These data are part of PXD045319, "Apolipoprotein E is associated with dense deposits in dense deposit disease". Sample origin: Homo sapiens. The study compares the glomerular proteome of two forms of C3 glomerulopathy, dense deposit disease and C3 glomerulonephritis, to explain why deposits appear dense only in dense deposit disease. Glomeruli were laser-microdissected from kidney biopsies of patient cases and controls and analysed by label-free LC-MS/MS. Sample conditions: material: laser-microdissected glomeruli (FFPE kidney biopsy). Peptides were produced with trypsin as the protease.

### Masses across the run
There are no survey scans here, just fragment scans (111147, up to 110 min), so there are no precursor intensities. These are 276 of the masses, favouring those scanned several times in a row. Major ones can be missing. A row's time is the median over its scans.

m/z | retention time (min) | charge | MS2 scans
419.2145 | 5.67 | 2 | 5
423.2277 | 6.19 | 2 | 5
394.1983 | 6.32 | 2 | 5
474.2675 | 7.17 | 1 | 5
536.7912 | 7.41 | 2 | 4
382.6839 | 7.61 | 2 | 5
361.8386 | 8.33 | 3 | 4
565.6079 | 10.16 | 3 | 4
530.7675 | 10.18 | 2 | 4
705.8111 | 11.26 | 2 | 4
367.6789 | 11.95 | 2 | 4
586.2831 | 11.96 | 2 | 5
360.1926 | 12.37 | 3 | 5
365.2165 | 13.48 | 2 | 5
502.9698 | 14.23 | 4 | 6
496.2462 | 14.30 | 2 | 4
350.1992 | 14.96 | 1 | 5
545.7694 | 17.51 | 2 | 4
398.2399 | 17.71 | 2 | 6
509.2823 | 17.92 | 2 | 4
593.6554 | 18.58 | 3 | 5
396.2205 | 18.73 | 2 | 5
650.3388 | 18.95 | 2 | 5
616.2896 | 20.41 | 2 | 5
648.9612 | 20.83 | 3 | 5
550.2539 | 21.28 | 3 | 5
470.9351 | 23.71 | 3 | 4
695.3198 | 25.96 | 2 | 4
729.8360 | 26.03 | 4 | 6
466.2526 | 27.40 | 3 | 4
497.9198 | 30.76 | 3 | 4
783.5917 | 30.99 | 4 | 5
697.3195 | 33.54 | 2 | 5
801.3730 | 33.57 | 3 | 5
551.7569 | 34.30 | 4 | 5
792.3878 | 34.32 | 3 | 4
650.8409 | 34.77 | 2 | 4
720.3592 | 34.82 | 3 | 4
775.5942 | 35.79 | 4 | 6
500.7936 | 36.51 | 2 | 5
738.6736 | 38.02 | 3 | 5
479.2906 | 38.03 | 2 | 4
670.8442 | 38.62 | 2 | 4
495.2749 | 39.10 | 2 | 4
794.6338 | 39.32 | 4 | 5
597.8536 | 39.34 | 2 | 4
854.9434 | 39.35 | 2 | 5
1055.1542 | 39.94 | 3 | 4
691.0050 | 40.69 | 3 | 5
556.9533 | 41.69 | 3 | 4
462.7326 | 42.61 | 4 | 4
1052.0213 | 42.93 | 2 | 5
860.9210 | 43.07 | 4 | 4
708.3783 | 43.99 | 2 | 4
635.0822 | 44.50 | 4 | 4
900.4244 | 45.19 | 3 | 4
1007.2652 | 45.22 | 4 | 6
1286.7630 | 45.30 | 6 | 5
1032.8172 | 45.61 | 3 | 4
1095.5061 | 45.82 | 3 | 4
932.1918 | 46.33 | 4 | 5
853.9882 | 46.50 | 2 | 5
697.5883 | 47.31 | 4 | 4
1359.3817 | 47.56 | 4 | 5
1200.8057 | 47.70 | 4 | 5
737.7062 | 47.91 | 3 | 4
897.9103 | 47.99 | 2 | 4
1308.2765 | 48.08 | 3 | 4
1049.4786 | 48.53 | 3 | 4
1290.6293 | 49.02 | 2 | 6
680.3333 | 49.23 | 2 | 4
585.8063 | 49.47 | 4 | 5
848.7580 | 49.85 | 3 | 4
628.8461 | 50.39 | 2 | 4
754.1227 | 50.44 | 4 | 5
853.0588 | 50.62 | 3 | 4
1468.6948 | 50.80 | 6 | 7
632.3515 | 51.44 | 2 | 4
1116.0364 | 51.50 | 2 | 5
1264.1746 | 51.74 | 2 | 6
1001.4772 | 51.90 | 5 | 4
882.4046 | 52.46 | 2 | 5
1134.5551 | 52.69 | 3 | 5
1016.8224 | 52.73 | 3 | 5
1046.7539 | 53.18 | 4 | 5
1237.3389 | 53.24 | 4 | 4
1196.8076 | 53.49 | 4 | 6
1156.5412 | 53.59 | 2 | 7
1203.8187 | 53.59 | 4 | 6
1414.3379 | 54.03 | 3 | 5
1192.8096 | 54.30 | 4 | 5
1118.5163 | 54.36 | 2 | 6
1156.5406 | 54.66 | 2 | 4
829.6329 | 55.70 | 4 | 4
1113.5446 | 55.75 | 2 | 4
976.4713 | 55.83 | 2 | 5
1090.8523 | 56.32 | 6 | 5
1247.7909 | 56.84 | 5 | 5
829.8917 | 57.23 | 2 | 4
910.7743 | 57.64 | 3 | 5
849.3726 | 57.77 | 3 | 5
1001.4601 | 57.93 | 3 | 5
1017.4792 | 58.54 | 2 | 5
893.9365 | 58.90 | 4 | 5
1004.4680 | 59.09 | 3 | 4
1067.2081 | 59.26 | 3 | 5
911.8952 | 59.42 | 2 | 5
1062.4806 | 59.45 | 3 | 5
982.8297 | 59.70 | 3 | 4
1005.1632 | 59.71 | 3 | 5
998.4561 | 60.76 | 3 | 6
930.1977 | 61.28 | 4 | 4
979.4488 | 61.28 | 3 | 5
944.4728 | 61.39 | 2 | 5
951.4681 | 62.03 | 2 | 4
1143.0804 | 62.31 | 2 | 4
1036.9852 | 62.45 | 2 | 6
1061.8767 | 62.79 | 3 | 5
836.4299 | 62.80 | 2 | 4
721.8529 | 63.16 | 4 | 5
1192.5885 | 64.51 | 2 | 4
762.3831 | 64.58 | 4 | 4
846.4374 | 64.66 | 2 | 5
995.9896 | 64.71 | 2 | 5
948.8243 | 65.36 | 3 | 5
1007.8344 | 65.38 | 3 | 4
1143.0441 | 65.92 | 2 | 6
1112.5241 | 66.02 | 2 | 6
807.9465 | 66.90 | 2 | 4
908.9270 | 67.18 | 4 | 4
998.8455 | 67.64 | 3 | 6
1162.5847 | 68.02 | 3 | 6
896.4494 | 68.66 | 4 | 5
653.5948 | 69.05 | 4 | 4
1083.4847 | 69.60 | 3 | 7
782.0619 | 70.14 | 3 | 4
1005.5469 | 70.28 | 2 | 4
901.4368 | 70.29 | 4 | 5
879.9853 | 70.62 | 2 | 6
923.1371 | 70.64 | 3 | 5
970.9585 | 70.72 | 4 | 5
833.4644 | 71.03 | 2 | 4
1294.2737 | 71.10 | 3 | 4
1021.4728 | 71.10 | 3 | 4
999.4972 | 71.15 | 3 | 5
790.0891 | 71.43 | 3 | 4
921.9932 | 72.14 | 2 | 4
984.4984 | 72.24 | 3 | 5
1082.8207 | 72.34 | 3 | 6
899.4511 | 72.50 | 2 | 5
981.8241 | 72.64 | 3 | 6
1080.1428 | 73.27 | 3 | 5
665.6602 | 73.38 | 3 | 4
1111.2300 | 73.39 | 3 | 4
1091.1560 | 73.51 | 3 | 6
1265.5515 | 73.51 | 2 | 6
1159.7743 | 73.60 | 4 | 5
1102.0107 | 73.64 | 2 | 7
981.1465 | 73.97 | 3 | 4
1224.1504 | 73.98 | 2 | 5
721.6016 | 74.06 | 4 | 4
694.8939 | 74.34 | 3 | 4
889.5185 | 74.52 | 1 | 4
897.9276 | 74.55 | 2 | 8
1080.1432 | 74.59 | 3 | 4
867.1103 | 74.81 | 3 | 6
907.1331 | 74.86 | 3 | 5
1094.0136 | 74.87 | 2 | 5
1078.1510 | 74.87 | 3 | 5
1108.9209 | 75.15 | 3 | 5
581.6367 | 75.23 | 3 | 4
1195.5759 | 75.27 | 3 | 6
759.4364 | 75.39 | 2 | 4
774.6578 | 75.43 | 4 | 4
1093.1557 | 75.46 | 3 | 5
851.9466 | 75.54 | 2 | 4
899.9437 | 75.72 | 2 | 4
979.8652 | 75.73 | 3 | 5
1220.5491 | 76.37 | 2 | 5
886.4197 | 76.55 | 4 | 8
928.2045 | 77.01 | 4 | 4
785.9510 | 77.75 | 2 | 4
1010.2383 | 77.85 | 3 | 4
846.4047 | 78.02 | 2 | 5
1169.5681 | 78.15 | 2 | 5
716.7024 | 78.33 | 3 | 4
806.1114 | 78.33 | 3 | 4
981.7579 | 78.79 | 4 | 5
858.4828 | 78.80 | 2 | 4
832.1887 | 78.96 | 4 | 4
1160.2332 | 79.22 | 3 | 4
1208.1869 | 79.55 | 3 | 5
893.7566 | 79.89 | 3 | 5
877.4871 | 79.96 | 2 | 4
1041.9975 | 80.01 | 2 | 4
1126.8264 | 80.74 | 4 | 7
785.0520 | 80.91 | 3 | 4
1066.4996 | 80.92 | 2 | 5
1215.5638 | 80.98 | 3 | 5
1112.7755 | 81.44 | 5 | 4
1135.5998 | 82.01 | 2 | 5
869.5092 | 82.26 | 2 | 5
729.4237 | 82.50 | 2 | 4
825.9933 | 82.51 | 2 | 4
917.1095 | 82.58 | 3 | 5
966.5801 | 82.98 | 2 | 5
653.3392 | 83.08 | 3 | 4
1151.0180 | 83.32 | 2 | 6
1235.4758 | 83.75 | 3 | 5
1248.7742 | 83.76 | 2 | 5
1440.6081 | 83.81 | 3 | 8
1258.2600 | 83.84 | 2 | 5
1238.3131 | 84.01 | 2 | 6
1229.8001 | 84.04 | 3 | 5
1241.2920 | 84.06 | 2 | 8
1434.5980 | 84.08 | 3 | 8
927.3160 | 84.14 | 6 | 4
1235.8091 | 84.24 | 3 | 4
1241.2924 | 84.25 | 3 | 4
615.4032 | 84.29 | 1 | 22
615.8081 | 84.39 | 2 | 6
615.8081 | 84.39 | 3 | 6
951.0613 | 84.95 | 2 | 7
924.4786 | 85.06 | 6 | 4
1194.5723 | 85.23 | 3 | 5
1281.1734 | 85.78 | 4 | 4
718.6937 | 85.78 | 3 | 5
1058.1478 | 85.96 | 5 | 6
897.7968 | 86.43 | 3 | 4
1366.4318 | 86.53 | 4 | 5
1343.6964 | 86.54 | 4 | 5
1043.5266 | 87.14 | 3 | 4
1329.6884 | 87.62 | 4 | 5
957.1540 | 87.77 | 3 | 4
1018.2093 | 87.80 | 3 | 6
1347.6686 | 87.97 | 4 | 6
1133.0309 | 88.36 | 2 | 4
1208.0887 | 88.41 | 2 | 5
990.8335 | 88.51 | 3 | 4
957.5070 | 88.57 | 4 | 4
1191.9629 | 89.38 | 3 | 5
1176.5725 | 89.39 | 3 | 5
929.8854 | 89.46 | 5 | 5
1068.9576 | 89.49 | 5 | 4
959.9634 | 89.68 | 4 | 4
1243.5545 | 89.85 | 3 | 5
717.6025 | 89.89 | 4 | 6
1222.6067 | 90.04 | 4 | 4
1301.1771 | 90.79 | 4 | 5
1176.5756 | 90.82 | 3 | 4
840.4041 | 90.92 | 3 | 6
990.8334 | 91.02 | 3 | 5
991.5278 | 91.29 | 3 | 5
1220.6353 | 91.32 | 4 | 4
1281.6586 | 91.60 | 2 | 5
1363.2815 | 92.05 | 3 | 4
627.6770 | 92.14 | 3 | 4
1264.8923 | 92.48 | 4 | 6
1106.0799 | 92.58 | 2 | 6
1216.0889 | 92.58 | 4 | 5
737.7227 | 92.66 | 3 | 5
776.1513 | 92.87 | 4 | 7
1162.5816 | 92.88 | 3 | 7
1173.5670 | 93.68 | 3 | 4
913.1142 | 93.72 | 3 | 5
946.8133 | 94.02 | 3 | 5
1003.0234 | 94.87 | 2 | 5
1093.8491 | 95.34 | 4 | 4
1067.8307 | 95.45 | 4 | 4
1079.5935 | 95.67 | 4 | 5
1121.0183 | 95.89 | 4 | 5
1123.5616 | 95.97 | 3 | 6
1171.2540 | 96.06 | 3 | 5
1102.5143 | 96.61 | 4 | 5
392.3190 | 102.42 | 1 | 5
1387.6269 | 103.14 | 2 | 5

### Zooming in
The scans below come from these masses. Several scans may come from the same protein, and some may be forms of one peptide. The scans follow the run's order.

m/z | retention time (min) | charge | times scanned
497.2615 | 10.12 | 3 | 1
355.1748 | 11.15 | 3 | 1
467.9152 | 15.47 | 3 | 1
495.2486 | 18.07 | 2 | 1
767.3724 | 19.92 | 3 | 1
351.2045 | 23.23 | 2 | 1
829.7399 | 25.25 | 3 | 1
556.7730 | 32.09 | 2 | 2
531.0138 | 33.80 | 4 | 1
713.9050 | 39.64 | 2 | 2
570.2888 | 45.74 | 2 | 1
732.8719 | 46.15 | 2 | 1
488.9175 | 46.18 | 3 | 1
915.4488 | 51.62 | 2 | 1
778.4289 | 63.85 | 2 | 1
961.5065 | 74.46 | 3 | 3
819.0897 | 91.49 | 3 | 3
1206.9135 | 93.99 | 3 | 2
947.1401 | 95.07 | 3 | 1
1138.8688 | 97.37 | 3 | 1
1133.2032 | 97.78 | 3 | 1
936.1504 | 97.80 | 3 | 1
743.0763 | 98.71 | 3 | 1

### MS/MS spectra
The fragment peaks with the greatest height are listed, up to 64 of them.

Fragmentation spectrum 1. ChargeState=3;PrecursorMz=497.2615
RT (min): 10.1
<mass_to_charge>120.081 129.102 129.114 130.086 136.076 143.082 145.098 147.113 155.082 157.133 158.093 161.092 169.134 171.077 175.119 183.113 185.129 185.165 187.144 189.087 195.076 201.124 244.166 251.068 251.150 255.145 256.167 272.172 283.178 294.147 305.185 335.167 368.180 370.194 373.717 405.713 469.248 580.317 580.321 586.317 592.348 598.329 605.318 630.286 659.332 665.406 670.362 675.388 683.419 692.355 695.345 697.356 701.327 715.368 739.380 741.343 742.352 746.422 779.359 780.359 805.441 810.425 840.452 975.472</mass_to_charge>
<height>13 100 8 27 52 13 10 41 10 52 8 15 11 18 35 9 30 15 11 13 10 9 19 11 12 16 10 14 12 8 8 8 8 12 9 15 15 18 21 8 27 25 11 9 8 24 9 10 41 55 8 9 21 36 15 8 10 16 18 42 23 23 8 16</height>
Annotation: {"129.102": "y1-H2O+", "147.113": "y1+", "130.086": "y1-NH3+", "598.329": "b5+", "580.321": "b5-H2O+", "779.359": "y6+", "975.472": "y8-H2O+", "840.452": "b7+", "586.317": "y5-CH4SO+", "129.114": "a1+", "294.147": "y2+"}
Proposed peptide: RKPDTIEVQ(+0.98)QM(+15.99)K
Estimated confidence: 0.40
Also possible: RKPDTIEVQQ(+0.98)M(+15.99)K (confidence 0.35)
Same sequence; the site is what is uncertain.

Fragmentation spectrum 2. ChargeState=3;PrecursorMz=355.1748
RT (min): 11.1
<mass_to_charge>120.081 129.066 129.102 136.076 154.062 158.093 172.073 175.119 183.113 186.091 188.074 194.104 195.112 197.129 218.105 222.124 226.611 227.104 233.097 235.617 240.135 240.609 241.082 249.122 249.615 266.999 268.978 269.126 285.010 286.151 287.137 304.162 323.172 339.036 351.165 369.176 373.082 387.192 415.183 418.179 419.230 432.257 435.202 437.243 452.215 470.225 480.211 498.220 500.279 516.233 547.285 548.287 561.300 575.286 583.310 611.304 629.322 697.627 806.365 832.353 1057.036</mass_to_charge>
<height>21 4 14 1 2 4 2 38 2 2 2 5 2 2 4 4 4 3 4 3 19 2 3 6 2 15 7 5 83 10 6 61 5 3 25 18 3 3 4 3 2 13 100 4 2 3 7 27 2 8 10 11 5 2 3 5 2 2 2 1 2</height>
Annotation: {"435.202": "y3+", "304.162": "y2+", "175.119": "y1+", "498.220": "b4-H2O+", "240.135": "b2-H2O+", "369.176": "b3-H2O+", "548.287": "y4+", "286.151": "y2-H2O+", "516.233": "b4+", "287.137": "y2-NH3+", "611.304": "b5-H2O+", "218.105": "y3++", "158.093": "y1-NH3+", "418.179": "y3-NH3+", "387.192": "b3+", "806.365": "y6+", "249.615": "b4-H2O++", "629.322": "b5+"}
Proposed peptide: EKEELMER
Estimated confidence: 0.99

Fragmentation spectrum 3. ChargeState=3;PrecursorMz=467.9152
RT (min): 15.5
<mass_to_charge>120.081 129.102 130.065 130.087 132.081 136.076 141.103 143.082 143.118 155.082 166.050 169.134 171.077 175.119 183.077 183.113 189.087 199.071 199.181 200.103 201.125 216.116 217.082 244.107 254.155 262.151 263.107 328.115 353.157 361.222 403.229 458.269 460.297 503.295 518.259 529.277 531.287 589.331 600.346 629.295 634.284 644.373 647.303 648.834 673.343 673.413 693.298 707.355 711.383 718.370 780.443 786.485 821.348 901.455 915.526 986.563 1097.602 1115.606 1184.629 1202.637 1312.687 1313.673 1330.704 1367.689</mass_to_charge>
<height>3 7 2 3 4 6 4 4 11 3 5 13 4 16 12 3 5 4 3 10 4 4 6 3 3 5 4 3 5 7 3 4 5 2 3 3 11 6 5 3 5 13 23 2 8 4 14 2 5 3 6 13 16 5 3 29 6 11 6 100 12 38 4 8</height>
Annotation: {"1202.637": "y10+", "1313.673": "y11-NH3+", "986.563": "y8+", "175.119": "y1+", "786.485": "y6+", "1312.687": "y11-H2O+", "183.077": "b2-NH3+", "143.118": "Imm-K(ac)", "1115.606": "y9+", "200.103": "b2+", "1184.629": "y10-H2O+", "217.082": "internal SE", "1097.602": "y9-H2O+", "189.087": "internal SE-CO", "1330.704": "y11+", "199.071": "internal SE-H2O", "458.269": "y7++", "915.526": "y7+", "503.295": "y4+"}
Proposed peptide: AQSEAEK(+42.01)LAKER
Estimated confidence: 0.80
Also possible: AQSEAEKLAK(+42.01)ER (confidence 0.05)
Same sequence; the site is what is uncertain.

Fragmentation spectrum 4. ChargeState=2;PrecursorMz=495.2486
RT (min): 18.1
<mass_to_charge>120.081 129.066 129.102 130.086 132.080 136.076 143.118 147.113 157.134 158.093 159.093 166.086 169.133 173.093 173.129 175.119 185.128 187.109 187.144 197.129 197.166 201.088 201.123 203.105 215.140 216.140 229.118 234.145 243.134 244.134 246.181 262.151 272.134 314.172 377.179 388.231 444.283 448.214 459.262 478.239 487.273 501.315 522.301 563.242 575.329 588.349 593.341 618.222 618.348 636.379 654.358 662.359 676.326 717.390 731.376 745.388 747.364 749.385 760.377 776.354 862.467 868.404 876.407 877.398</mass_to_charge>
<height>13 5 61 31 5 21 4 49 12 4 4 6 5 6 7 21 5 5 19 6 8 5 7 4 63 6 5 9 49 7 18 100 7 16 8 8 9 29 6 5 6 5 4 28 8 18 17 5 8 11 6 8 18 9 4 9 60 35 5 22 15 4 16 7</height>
Annotation: {"262.151": "y2+", "215.140": "a2+", "747.364": "y7+", "243.134": "b2+", "448.214": "y4+", "563.242": "y5+", "175.119": "y1+", "676.326": "y6+", "314.172": "b3+", "876.407": "y8+", "157.134": "internal AL-CO", "377.179": "y3+", "201.123": "internal LD-CO", "173.093": "internal EA-CO", "185.128": "internal AL", "201.088": "internal EA", "229.118": "internal LD", "158.093": "y1-NH3+"}
Proposed peptide: LEALDAN(+0.98)SR
Estimated confidence: 0.99

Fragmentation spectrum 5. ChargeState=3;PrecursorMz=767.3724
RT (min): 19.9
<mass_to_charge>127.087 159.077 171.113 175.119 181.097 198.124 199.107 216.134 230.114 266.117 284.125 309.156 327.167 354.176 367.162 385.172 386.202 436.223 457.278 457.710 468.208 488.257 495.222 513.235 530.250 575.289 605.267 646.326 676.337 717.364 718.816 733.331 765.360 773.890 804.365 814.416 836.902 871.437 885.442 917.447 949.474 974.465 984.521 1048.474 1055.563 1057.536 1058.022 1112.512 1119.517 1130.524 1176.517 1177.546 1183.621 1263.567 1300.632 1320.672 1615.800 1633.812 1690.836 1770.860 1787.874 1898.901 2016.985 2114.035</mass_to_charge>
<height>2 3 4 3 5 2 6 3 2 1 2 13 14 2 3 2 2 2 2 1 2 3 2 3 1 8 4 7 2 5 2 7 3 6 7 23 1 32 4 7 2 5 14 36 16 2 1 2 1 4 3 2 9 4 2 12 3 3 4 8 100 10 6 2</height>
Annotation: {"1787.874": "y19+", "871.437": "y10+", "814.416": "y9+", "1055.563": "y12+", "327.167": "internal PTQ", "984.521": "y11+", "309.156": "internal PTQ-H2O", "1320.672": "y14+", "1898.901": "y20-NH3+", "1183.621": "y13+", "575.289": "y6+", "1770.860": "y19-NH3+", "646.326": "y7+", "2016.985": "y21+", "773.890": "y16++", "199.107": "internal PT", "181.097": "internal PT-H2O", "717.364": "y8+", "605.267": "internal PGSPEH", "171.113": "internal LG", "1690.836": "y18+", "885.442": "y19-H2O++", "159.077": "a2+", "513.235": "b5+", "1633.812": "y17+", "488.257": "y5+", "1615.800": "y17-H2O+", "175.119": "y1+", "367.162": "b4-H2O+", "2114.035": "y22+", "436.223": "y10++", "949.474": "y20-H2O++", "230.114": "internal TQ", "284.125": "b3+", "1057.536": "y22++", "495.222": "b5-H2O+", "676.337": "internal PEHQAL", "468.208": "internal PGSPE", "385.172": "b4+", "266.117": "b3-H2O+", "836.902": "y18-H2O++"}
Proposed peptide: DAPTQPGSPEHQALGPAASGAQGR
Estimated confidence: 0.99

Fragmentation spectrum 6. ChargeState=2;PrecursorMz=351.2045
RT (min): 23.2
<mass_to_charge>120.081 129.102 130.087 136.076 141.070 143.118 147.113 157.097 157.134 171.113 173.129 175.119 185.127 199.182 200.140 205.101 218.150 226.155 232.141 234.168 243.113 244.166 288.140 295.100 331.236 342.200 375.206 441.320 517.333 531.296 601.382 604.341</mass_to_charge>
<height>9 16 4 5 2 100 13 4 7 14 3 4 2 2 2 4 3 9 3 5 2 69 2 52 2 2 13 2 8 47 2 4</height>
Annotation: {"143.118": "a2+", "244.166": "y2+", "531.296": "y5+", "129.102": "y1-H2O+", "171.113": "b2+", "375.206": "y3+", "147.113": "y1+", "226.155": "y2-H2O+", "157.097": "internal GV", "130.087": "y1-NH3+", "200.140": "a3+", "288.140": "internal GVM", "342.200": "precursor-H2O++"}
Proposed peptide: GLGVMPK
Estimated confidence: 0.85

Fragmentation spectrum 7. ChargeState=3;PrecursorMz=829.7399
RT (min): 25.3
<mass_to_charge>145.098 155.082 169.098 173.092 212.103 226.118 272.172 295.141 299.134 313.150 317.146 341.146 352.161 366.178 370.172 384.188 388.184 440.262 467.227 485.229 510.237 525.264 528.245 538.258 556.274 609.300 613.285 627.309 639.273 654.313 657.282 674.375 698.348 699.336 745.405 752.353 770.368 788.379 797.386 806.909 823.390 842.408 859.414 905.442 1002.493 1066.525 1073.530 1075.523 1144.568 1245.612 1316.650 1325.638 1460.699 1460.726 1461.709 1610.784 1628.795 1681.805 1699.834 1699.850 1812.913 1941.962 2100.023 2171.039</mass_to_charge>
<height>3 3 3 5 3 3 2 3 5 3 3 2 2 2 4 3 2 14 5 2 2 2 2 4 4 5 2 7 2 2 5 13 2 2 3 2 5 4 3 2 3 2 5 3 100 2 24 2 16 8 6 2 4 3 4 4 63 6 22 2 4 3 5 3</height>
Annotation: {"1002.493": "y9+", "1628.795": "y17+", "1073.530": "y10+", "1699.834": "y18+", "1144.568": "y11+", "440.262": "y4+", "674.375": "y6+", "1245.612": "y12+", "1316.650": "y13+", "1681.805": "y18-H2O+", "770.368": "b9-H2O+", "859.414": "b10+", "2100.023": "y22+", "657.282": "b8-H2O+", "173.092": "b2+", "299.134": "b4-H2O+", "370.172": "b5-H2O+", "788.379": "b9+", "1461.709": "y15+ M+1", "1610.784": "y17-H2O+", "1460.699": "y15+", "1812.913": "y19+", "212.103": "b3-H2O+", "313.150": "internal PAGS", "317.146": "b4+", "745.405": "y7+", "169.098": "internal AP", "226.118": "internal PAG", "145.098": "a2+", "905.442": "y8+", "1941.962": "y20+", "155.082": "b2-H2O+", "384.188": "internal PAGSA", "1325.638": "b16-H2O+", "272.172": "y2+", "388.184": "b5+", "528.245": "b7-H2O+", "1066.525": "b13-H2O+"}
Proposed peptide: ATGSAGTEIAPAGSATAAPC(+57.02)APHPAPR
Estimated confidence: 0.99

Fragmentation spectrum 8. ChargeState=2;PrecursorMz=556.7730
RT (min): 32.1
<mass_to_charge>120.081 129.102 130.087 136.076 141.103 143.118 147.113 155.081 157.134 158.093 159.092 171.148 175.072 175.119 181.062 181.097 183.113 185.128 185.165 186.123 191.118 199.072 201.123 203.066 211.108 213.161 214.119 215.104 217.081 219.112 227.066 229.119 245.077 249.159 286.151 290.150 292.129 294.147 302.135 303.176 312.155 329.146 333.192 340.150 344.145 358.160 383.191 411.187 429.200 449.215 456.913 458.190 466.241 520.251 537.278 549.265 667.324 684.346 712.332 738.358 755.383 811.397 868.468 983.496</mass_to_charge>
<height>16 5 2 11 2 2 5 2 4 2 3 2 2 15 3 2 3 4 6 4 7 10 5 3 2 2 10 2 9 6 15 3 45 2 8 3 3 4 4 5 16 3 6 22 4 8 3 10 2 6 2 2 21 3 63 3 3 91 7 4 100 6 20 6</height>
Annotation: {"755.383": "y6+", "684.346": "y5+", "537.278": "y4+", "245.077": "b2+", "340.150": "b3-H2O+", "466.241": "y3+", "868.468": "y7+", "120.081": "Imm-F", "175.119": "y1+", "227.066": "b2-H2O+", "136.076": "Imm-Y", "411.187": "b4-H2O+", "217.081": "a2+", "286.151": "y2-NH3+", "358.160": "b3+", "191.118": "internal AF-CO", "983.496": "y8+", "219.112": "internal AF", "449.215": "y3-NH3+", "201.123": "internal DI-CO", "303.176": "y2+", "157.134": "internal IA-CO", "738.358": "y6-NH3+", "185.128": "internal IA", "667.324": "y5-NH3+", "290.150": "internal AFA", "520.251": "y4-NH3+", "229.119": "internal DI", "292.129": "internal YQ", "429.200": "b4+", "158.093": "y1-NH3+"}
Proposed peptide: Q(+0.98)DIAFAYQR
Estimated confidence: 0.99

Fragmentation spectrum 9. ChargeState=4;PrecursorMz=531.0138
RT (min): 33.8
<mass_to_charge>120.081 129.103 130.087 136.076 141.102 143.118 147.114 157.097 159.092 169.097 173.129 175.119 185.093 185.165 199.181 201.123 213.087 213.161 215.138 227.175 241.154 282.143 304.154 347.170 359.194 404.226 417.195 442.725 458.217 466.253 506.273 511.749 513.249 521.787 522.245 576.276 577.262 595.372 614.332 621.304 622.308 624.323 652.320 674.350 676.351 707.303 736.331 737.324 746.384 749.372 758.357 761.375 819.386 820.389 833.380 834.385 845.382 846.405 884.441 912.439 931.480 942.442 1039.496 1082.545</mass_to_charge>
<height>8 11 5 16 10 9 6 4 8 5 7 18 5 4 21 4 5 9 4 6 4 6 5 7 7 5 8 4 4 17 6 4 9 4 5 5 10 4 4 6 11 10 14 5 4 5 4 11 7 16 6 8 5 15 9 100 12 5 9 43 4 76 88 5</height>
Annotation: {"1039.496": "y9+", "942.442": "y8+", "912.439": "b7+", "175.119": "y1+", "466.253": "y4+", "136.076": "Imm-Y", "749.372": "b6+", "652.320": "b5+", "845.382": "y7+", "624.323": "a5+", "141.102": "internal AP-CO", "884.441": "a7+", "159.092": "Imm-W", "347.170": "y9+++", "282.143": "internal PPS", "758.357": "y6+", "169.097": "internal AP", "185.093": "internal PS", "1082.545": "b9+", "819.386": "b14-H2O++", "458.217": "b3+", "157.097": "internal PS-CO"}
Proposed peptide: WDRPPPYVAPPSYEGPHR
Estimated confidence: 0.99

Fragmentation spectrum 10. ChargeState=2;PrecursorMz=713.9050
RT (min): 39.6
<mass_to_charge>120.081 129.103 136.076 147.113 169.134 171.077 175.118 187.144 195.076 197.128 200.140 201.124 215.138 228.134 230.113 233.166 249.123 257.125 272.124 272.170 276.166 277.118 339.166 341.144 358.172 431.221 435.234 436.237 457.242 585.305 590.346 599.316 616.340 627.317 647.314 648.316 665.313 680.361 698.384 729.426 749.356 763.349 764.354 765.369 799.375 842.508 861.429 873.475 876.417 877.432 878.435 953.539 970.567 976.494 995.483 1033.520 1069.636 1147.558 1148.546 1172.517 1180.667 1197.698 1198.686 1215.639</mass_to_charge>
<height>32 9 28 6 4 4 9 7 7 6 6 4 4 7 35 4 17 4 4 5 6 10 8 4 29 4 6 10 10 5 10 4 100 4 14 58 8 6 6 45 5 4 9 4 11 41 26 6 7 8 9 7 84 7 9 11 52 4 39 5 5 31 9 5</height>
Annotation: {"616.340": "y6+", "970.567": "y9+", "1069.636": "y10+", "729.426": "y7+", "842.508": "y8+", "230.113": "b2+", "1197.698": "y11+", "358.172": "b3+", "457.242": "b4+", "590.346": "y11-H2O++", "175.118": "y1+", "228.134": "internal QV", "953.539": "y9-NH3+", "698.384": "b6+", "200.140": "internal QV-CO", "276.166": "y2+", "1180.667": "y11-NH3+", "585.305": "b5+", "599.316": "y6-NH3+", "257.125": "internal QQ", "341.144": "b3-NH3+", "201.124": "internal VT"}
Proposed peptide: TQQVQLLPSGVTR
Estimated confidence: 0.99

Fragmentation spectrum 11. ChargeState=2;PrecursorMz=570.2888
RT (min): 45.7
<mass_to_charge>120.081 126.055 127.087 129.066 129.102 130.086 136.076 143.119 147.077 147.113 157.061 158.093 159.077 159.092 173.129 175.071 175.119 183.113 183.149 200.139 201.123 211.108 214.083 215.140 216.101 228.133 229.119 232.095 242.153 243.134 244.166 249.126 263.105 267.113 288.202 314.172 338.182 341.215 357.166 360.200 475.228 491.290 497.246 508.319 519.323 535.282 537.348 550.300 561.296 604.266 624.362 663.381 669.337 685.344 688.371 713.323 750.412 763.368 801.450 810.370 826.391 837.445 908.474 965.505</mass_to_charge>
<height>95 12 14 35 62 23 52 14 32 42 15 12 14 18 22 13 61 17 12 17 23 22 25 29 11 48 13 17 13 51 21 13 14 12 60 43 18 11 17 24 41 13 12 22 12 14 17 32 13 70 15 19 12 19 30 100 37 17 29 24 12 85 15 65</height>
Annotation: {"120.081": "Imm-F", "837.445": "y7+", "965.505": "y9+", "175.119": "y1+", "288.202": "y2+", "750.412": "y6+", "147.077": "a2+", "550.300": "y4+", "214.083": "b3-H2O+", "663.381": "y5+", "232.095": "b3+", "157.061": "b2-H2O+", "908.474": "y8+", "175.071": "b2+", "158.093": "y1-NH3+"}
Proposed peptide: SSGASSIFDLR
Estimated confidence: 0.99

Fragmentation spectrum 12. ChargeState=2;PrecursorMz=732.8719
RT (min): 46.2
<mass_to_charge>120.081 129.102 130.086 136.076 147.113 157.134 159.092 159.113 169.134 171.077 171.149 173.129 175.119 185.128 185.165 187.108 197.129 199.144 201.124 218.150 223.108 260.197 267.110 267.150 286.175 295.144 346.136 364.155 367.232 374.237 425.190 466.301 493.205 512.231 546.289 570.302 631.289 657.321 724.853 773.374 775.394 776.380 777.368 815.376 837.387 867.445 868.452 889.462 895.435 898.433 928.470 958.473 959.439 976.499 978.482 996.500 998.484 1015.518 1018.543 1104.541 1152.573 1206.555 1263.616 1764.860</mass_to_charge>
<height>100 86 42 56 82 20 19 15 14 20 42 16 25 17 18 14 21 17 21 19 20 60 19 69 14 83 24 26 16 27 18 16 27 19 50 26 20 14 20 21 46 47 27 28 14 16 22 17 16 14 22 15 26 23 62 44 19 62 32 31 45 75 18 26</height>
Annotation: {"120.081": "Imm-F", "129.102": "y1-H2O+", "147.113": "y1+", "260.197": "y2+", "136.076": "Imm-Y", "996.500": "y8-H2O+", "130.086": "y1-NH3+", "157.134": "a2+", "185.128": "b2+", "867.445": "y7+", "286.175": "a3+"}
Proposed peptide: ALEHFTDLYDIK
Estimated confidence: 0.90

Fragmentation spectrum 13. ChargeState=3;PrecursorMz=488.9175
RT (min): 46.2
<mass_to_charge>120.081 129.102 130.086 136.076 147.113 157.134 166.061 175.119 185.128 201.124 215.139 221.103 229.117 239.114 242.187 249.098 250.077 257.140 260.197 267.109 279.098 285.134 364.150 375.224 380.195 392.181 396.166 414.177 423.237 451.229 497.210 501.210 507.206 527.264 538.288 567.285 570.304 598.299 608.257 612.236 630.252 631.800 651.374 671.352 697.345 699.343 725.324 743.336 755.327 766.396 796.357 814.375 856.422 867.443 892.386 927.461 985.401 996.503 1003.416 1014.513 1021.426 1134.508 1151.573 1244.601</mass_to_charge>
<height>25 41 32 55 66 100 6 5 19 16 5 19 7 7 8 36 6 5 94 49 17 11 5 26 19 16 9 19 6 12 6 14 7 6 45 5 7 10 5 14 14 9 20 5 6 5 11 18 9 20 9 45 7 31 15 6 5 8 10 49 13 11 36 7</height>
Same neutral mass as scan 12, in a different charge state and at about the same time. Shared peaks include that scan's b2+, y1+, y2+ and y7+.
Annotation: {"157.134": "a2+", "260.197": "y2+", "147.113": "y1+", "136.076": "Imm-Y", "267.109": "internal EH", "1014.513": "y8+", "814.375": "b7+", "538.288": "y4+", "129.102": "y1-H2O+", "1151.573": "y9+", "249.098": "internal EH-H2O", "130.086": "y1-NH3+", "867.443": "y7+", "375.224": "y3+", "120.081": "Imm-F", "651.374": "y5+", "766.396": "y6+", "185.128": "b2+", "380.195": "internal LEH", "414.177": "internal EHF", "279.098": "internal YD", "201.124": "internal DL-CO", "392.181": "internal DLY", "501.210": "internal HFTD", "451.229": "b4+", "285.134": "internal HF", "598.299": "b5+", "396.166": "internal EHF-H2O", "631.800": "y10-H2O++", "796.357": "b7-H2O+", "996.503": "y8-H2O+", "242.187": "y2-H2O+", "570.304": "a5+", "229.117": "internal DL", "507.206": "internal DLYD", "239.114": "internal EH-CO", "423.237": "a4+", "527.264": "internal LEHF", "927.461": "b8+", "364.150": "internal FTD", "257.140": "internal HF-CO", "699.343": "b6+", "671.352": "a6+", "567.285": "y9-H2O++"}
Proposed peptide: ALEHFTDLYDIK
Estimated confidence: 0.99

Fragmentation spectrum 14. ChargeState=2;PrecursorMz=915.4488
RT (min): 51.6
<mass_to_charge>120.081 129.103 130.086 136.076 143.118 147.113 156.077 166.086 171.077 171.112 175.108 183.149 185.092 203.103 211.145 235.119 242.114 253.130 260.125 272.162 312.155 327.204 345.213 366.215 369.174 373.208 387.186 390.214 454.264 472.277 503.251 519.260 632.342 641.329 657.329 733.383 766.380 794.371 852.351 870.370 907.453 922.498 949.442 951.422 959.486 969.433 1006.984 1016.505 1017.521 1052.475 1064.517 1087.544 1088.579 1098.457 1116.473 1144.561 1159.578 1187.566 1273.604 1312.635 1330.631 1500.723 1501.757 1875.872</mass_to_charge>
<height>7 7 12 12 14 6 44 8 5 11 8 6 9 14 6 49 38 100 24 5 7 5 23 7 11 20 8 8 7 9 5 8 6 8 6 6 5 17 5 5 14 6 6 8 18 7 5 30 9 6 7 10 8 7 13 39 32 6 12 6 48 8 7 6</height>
Annotation: {"1330.631": "y13+", "1144.561": "y11+", "1016.505": "y9+", "959.486": "y8+", "1273.604": "y12+", "130.086": "y1-NH3+", "369.174": "b4-H2O+", "1087.544": "y10+", "519.260": "y4+", "387.186": "b4+", "390.214": "y3+", "1500.723": "y15+", "129.103": "y1-H2O+", "312.155": "b3-H2O+", "1312.635": "y13-H2O+", "632.342": "y5+", "147.113": "y1+", "733.383": "y6+"}
Proposed peptide: ESLGLGEGAGPETLEGWK
Estimated confidence: 0.99

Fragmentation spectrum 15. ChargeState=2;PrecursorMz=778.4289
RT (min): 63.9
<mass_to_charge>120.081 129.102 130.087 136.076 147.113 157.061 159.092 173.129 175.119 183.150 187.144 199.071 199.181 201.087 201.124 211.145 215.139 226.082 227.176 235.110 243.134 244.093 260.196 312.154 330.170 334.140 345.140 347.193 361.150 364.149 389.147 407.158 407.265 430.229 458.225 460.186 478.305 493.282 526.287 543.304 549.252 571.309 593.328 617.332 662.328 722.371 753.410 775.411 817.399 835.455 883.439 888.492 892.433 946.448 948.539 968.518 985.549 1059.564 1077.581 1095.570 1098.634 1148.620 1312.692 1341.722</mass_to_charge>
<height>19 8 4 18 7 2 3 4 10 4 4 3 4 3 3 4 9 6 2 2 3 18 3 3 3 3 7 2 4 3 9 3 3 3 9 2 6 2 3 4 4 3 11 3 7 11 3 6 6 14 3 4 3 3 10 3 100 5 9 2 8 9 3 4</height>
Annotation: {"985.549": "y8+", "175.119": "y1+", "215.139": "b2+", "458.225": "b4+", "1098.634": "y9+", "345.140": "internal TDQ", "662.328": "y5+", "775.411": "y6+", "199.181": "internal LI-CO", "187.144": "a2+", "183.150": "internal LP-CO", "211.145": "internal LP", "1341.722": "y11+", "888.492": "y7+", "571.309": "b5+", "330.170": "b3+", "430.229": "a4+", "312.154": "b3-H2O+", "968.518": "y8-NH3+", "227.176": "internal LI", "493.282": "y8++"}
Proposed peptide: LTDQLPLIIVC(+57.02)DR
Estimated confidence: 0.99
Looks chimeric with: ENYAELLEDAFLK [z=2] - y1+ 147.113, b2+ 244.093, y2+ 260.196, b3+ 407.158, y3+ 407.265, y4+ 478.305, y5+ 593.328, y6+ 722.371, y7+ 835.455, y8+ 948.539, y9+ 1077.581, y10+ 1148.620

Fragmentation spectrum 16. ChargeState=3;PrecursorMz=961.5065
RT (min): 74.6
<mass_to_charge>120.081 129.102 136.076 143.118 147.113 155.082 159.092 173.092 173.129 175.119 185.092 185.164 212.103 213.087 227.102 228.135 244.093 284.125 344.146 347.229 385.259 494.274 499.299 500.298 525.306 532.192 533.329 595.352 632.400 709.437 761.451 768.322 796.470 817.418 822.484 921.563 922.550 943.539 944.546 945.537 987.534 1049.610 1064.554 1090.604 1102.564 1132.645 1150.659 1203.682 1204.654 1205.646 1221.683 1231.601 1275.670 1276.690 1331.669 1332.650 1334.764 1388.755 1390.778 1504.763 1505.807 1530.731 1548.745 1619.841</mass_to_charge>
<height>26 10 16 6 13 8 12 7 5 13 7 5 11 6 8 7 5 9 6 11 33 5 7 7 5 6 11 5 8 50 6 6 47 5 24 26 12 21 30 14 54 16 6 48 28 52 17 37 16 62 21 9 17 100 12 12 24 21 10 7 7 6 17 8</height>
Annotation: {"987.534": "y9+", "1132.645": "b10-H2O+", "1203.682": "b11-H2O+", "1102.564": "y10+", "921.563": "b8+", "822.484": "b7+", "1334.764": "b12+", "1221.683": "b11+", "1548.745": "y14+", "1150.659": "b10+", "1204.654": "b11-NH3+", "1049.610": "b9+", "175.119": "b3-H2O++", "147.113": "y1+", "1332.650": "y12+", "533.329": "y5+", "347.229": "y3+", "129.102": "y1-H2O+", "1231.601": "y11+", "632.400": "y6+", "1530.731": "y14-H2O+", "761.451": "y7+", "494.274": "y9++", "595.352": "b5+", "525.306": "b9++"}
Proposed peptide: RPLIDQVVQTALSETQ(+0.98)DPEEVSVTVK
Estimated confidence: 0.98

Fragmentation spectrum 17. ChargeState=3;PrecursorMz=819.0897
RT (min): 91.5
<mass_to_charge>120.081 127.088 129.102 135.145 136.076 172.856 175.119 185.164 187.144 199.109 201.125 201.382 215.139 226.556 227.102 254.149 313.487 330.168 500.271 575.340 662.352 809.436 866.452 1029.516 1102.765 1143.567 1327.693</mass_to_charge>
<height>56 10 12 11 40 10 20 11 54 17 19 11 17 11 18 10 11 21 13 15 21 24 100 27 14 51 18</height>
Annotation: {"866.452": "y8+", "120.081": "Imm-F", "187.144": "a2+", "1143.567": "y10+", "136.076": "Imm-Y", "1029.516": "y9+", "809.436": "y7+", "330.168": "b3+", "662.352": "y6+", "175.119": "y1+", "201.125": "internal VT", "1327.693": "y12+", "215.139": "b2+", "575.340": "y5+", "500.271": "b5+"}
Proposed peptide: TIDIGVVTAEEALNYGFSGVMLR
Estimated confidence: 0.99

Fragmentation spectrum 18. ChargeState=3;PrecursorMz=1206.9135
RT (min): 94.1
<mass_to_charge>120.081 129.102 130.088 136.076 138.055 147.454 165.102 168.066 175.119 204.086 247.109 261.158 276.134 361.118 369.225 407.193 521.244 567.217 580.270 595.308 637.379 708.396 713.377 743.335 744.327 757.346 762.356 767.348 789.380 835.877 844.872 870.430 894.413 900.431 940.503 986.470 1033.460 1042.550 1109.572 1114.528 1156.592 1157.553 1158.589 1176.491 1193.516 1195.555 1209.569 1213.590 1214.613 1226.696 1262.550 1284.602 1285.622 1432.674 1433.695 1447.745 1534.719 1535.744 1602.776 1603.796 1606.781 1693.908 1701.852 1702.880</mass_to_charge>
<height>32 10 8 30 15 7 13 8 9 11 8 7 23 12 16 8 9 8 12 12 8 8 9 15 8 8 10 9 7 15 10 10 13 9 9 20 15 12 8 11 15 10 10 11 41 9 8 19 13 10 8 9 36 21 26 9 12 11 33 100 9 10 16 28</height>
Annotation: {"1193.516": "b10+", "120.081": "Imm-F", "136.076": "Imm-Y", "986.470": "y8+", "1213.590": "y10+", "743.335": "y6+", "1156.592": "y21-NH3++", "1534.719": "y13+", "595.308": "internal PPETAV", "580.270": "y5+", "1114.528": "y9+", "1176.491": "b10-NH3+", "870.430": "b8+", "129.102": "y1-H2O+", "1195.555": "y10-H2O+", "1284.602": "y11+", "757.346": "b7+", "407.193": "internal SK(+27.99)Y", "130.088": "y1-NH3+", "261.158": "y2+"}
Proposed peptide: EGILNDDIYC(+57.02)PPETAVLLASYAVQSK(+27.99)YGDFNK
Estimated confidence: 0.40

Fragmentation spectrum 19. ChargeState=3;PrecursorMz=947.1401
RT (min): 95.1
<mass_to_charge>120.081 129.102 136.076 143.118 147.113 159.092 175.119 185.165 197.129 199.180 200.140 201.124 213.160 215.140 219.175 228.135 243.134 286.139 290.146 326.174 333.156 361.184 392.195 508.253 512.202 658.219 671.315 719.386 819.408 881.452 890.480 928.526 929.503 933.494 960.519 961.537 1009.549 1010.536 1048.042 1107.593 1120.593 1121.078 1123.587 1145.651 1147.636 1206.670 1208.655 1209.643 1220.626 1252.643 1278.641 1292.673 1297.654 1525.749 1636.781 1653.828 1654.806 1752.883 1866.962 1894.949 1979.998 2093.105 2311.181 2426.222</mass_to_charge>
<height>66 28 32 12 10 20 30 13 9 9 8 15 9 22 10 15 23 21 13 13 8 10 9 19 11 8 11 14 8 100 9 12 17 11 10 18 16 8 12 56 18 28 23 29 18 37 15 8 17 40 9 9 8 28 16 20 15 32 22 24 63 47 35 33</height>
Annotation: {"881.452": "y7+", "120.081": "Imm-F", "1979.998": "y16+", "2093.105": "y17+", "1252.643": "y10+", "2311.181": "y19+", "136.076": "Imm-Y", "1752.883": "y14+", "175.119": "y1+", "1525.749": "y12+", "243.134": "internal LE", "1123.587": "y9+", "215.140": "internal LE-CO", "286.139": "b3+", "1653.828": "y13+", "508.253": "y4+", "1120.593": "y18++", "1009.549": "y8+", "1636.781": "y13-NH3+", "228.135": "internal LN", "185.165": "internal LV-CO", "290.146": "y2+", "512.202": "b5-NH3+", "671.315": "y5+", "933.494": "y15++", "361.184": "y3+", "213.160": "internal LV", "200.140": "internal LN-CO", "333.156": "internal NAF", "1297.654": "b12-NH3+"}
Proposed peptide: GDLENAFLNLVQC(+57.02)IQ(+0.98)NKPLYFADR
Estimated confidence: 0.95

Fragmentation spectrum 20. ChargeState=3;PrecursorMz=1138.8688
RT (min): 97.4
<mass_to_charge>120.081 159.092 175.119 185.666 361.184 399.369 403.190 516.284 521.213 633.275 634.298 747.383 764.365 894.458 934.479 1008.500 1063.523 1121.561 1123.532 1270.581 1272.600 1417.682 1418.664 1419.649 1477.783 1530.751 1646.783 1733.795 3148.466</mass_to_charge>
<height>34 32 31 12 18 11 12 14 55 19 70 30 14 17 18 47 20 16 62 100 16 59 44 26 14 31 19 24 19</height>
Annotation: {"1270.581": "y10+", "634.298": "y5+", "1123.532": "y9+", "1417.682": "y11+", "521.213": "y4+", "1008.500": "y8+", "120.081": "Imm-F", "159.092": "Imm-W", "175.119": "y1+", "1530.751": "y12+", "747.383": "y6+", "1063.523": "b10+", "633.275": "b6-H2O+", "3148.466": "y27-NH3+", "934.479": "b9+", "361.184": "y3+", "894.458": "y7+", "764.365": "b7+", "516.284": "internal PFSAI"}
Proposed peptide: M(+15.99)TPFSAIGLELWSMTSDIFFDNFIIC(+57.02)ADR isolated at M+1
Estimated confidence: 0.80
Also possible: MTP(+15.99)FSAIGLELWSMTSDIFFDNFIIC(+57.02)ADR isolated at M+1 (confidence 0.20)
Same sequence; the site is what is uncertain.

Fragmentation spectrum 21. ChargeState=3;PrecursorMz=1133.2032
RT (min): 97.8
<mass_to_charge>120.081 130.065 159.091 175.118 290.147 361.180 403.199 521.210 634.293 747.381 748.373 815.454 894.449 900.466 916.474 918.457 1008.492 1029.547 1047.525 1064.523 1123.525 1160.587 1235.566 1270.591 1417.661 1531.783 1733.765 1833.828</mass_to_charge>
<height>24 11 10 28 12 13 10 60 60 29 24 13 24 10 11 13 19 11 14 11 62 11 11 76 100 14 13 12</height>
Annotation: {"1417.661": "y11+", "1270.591": "y10+", "1123.525": "y9+", "634.293": "y5+", "521.210": "y4+", "747.381": "y6+", "175.118": "y1+", "748.373": "b7+", "120.081": "Imm-F", "894.449": "y7+", "1008.492": "y8+", "1047.525": "b10+", "361.180": "y3+", "918.457": "b9+", "1833.828": "y15+", "290.147": "y2+", "1160.587": "b11+", "403.199": "internal PFSA", "900.466": "b9-H2O+", "159.091": "Imm-W"}
Proposed peptide: MTPFSAIGLELWSMTSDIFFDNFIIC(+57.02)ADR
Estimated confidence: 0.99

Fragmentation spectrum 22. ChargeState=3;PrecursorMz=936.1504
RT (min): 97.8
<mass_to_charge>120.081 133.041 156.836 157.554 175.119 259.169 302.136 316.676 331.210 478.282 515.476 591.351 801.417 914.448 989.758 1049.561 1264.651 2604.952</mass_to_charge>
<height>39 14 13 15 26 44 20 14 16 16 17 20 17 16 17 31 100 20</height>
Annotation: {"1264.651": "y11+", "120.081": "Imm-F", "1049.561": "y9+", "175.119": "y1+", "302.136": "b3+", "591.351": "y5+", "331.210": "y3+", "478.282": "y4+"}
Proposed peptide: TAELSDSVGEILDVISQTEEVLFGVR
Estimated confidence: 0.90

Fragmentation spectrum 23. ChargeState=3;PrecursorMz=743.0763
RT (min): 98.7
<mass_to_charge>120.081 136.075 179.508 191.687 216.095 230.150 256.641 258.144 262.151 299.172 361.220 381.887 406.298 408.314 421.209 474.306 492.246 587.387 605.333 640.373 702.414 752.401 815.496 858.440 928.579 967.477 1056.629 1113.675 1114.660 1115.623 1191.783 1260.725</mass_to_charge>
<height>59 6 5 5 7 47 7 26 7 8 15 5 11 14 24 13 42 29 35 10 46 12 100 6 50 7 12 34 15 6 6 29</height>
Annotation: {"815.496": "y7+", "120.081": "Imm-F", "928.579": "y8+", "230.150": "a2+", "702.414": "y6+", "492.246": "b4+", "605.333": "b5+", "1113.675": "y10+", "1260.725": "y11+", "587.387": "y5+", "258.144": "b2+", "421.209": "b3+", "361.220": "y3+", "474.306": "y4+", "752.401": "b6+", "1056.629": "y9+", "299.172": "internal GQI", "262.151": "y2+", "967.477": "b8+", "136.075": "Imm-Y"}
Proposed peptide: (+57.02)-SLYAIFSQFGQILDILVSR
Estimated confidence: 0.70

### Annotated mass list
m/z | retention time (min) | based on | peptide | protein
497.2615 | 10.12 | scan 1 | RKPDTIEVQ(+0.98)QM(+15.99)K (only a guess) | MSN (or a close relative), if the peptide is right
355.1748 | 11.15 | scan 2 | EKEELMER | MSN (or a close relative)
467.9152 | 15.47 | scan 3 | AQSEAEK(+42.01)LAKER (site uncertain) | MSN
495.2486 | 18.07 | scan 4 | LEALDAN(+0.98)SR | CLTA
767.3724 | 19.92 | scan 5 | DAPTQPGSPEHQALGPAASGAQGR | DDN
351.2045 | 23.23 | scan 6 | GLGVMPK | CORO2B (or a close relative)
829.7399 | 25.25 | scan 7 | ATGSAGTEIAPAGSATAAPC(+57.02)APHPAPR | DDN
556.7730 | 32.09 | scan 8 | Q(+0.98)DIAFAYQR | ANXA2
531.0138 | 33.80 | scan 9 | WDRPPPYVAPPSYEGPHR | DDN
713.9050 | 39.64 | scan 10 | TQQVQLLPSGVTR | DDN
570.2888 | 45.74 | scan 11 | SSGASSIFDLR | DOCK6
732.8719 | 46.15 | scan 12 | ALEHFTDLYDIK | CLTC
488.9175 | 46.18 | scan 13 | ALEHFTDLYDIK | CLTC
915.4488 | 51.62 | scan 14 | ESLGLGEGAGPETLEGWK | DDN
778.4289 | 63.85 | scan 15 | LTDQLPLIIVC(+57.02)DR | CLTC (or a close relative)
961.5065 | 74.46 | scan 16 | RPLIDQVVQTALSETQ(+0.98)DPEEVSVTVK | CLTC
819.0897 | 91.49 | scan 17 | TIDIGVVTAEEALNYGFSGVMLR | NDUFS2
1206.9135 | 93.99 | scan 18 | EGILNDDIYC(+57.02)PPETAVLLASYAVQSK(+27.99)YGDFNK (only a guess) | MSN, if the peptide is right
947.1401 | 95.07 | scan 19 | GDLENAFLNLVQC(+57.02)IQ(+0.98)NKPLYFADR | ANXA2
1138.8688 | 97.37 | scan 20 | M(+15.99)TPFSAIGLELWSMTSDIFFDNFIIC(+57.02)ADR isolated at M+1 (site uncertain) | CANX
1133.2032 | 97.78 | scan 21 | MTPFSAIGLELWSMTSDIFFDNFIIC(+57.02)ADR | CANX
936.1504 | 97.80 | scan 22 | TAELSDSVGEILDVISQTEEVLFGVR | DDN
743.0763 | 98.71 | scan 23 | (+57.02)-SLYAIFSQFGQILDILVSR (uncertain) | SNRPA, if the peptide is right

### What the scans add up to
- Scans 2 and 3: 2 peptides of Moesin (MSN, P26038). These scans cover residues 343-350 and 382-393 of its 577 residues. 1 of the peptides could also come from a close relative. Scans 1 and 18 may belong here too.
- Scans 5, 7, 9, 10, 14 and 22: 6 peptides of Dendrin (DDN, O94850). These scans cover residues 221-238, 337-363, 414-431, 472-484, 560-583 and 673-698 of its 711 residues.
- Scans 8 and 19: 2 peptides of Annexin A2 (ANXA2, P07355). These scans cover residues 69-77 and 250-273 of its 339 residues.
- Scans 12, 13, 15 and 16: 3 peptides of Clathrin heavy chain 1 (CLTC, Q00610). These scans cover residues 626-637, 768-780 and 968-993 of its 1675 residues. 1 of the peptides could also come from a close relative.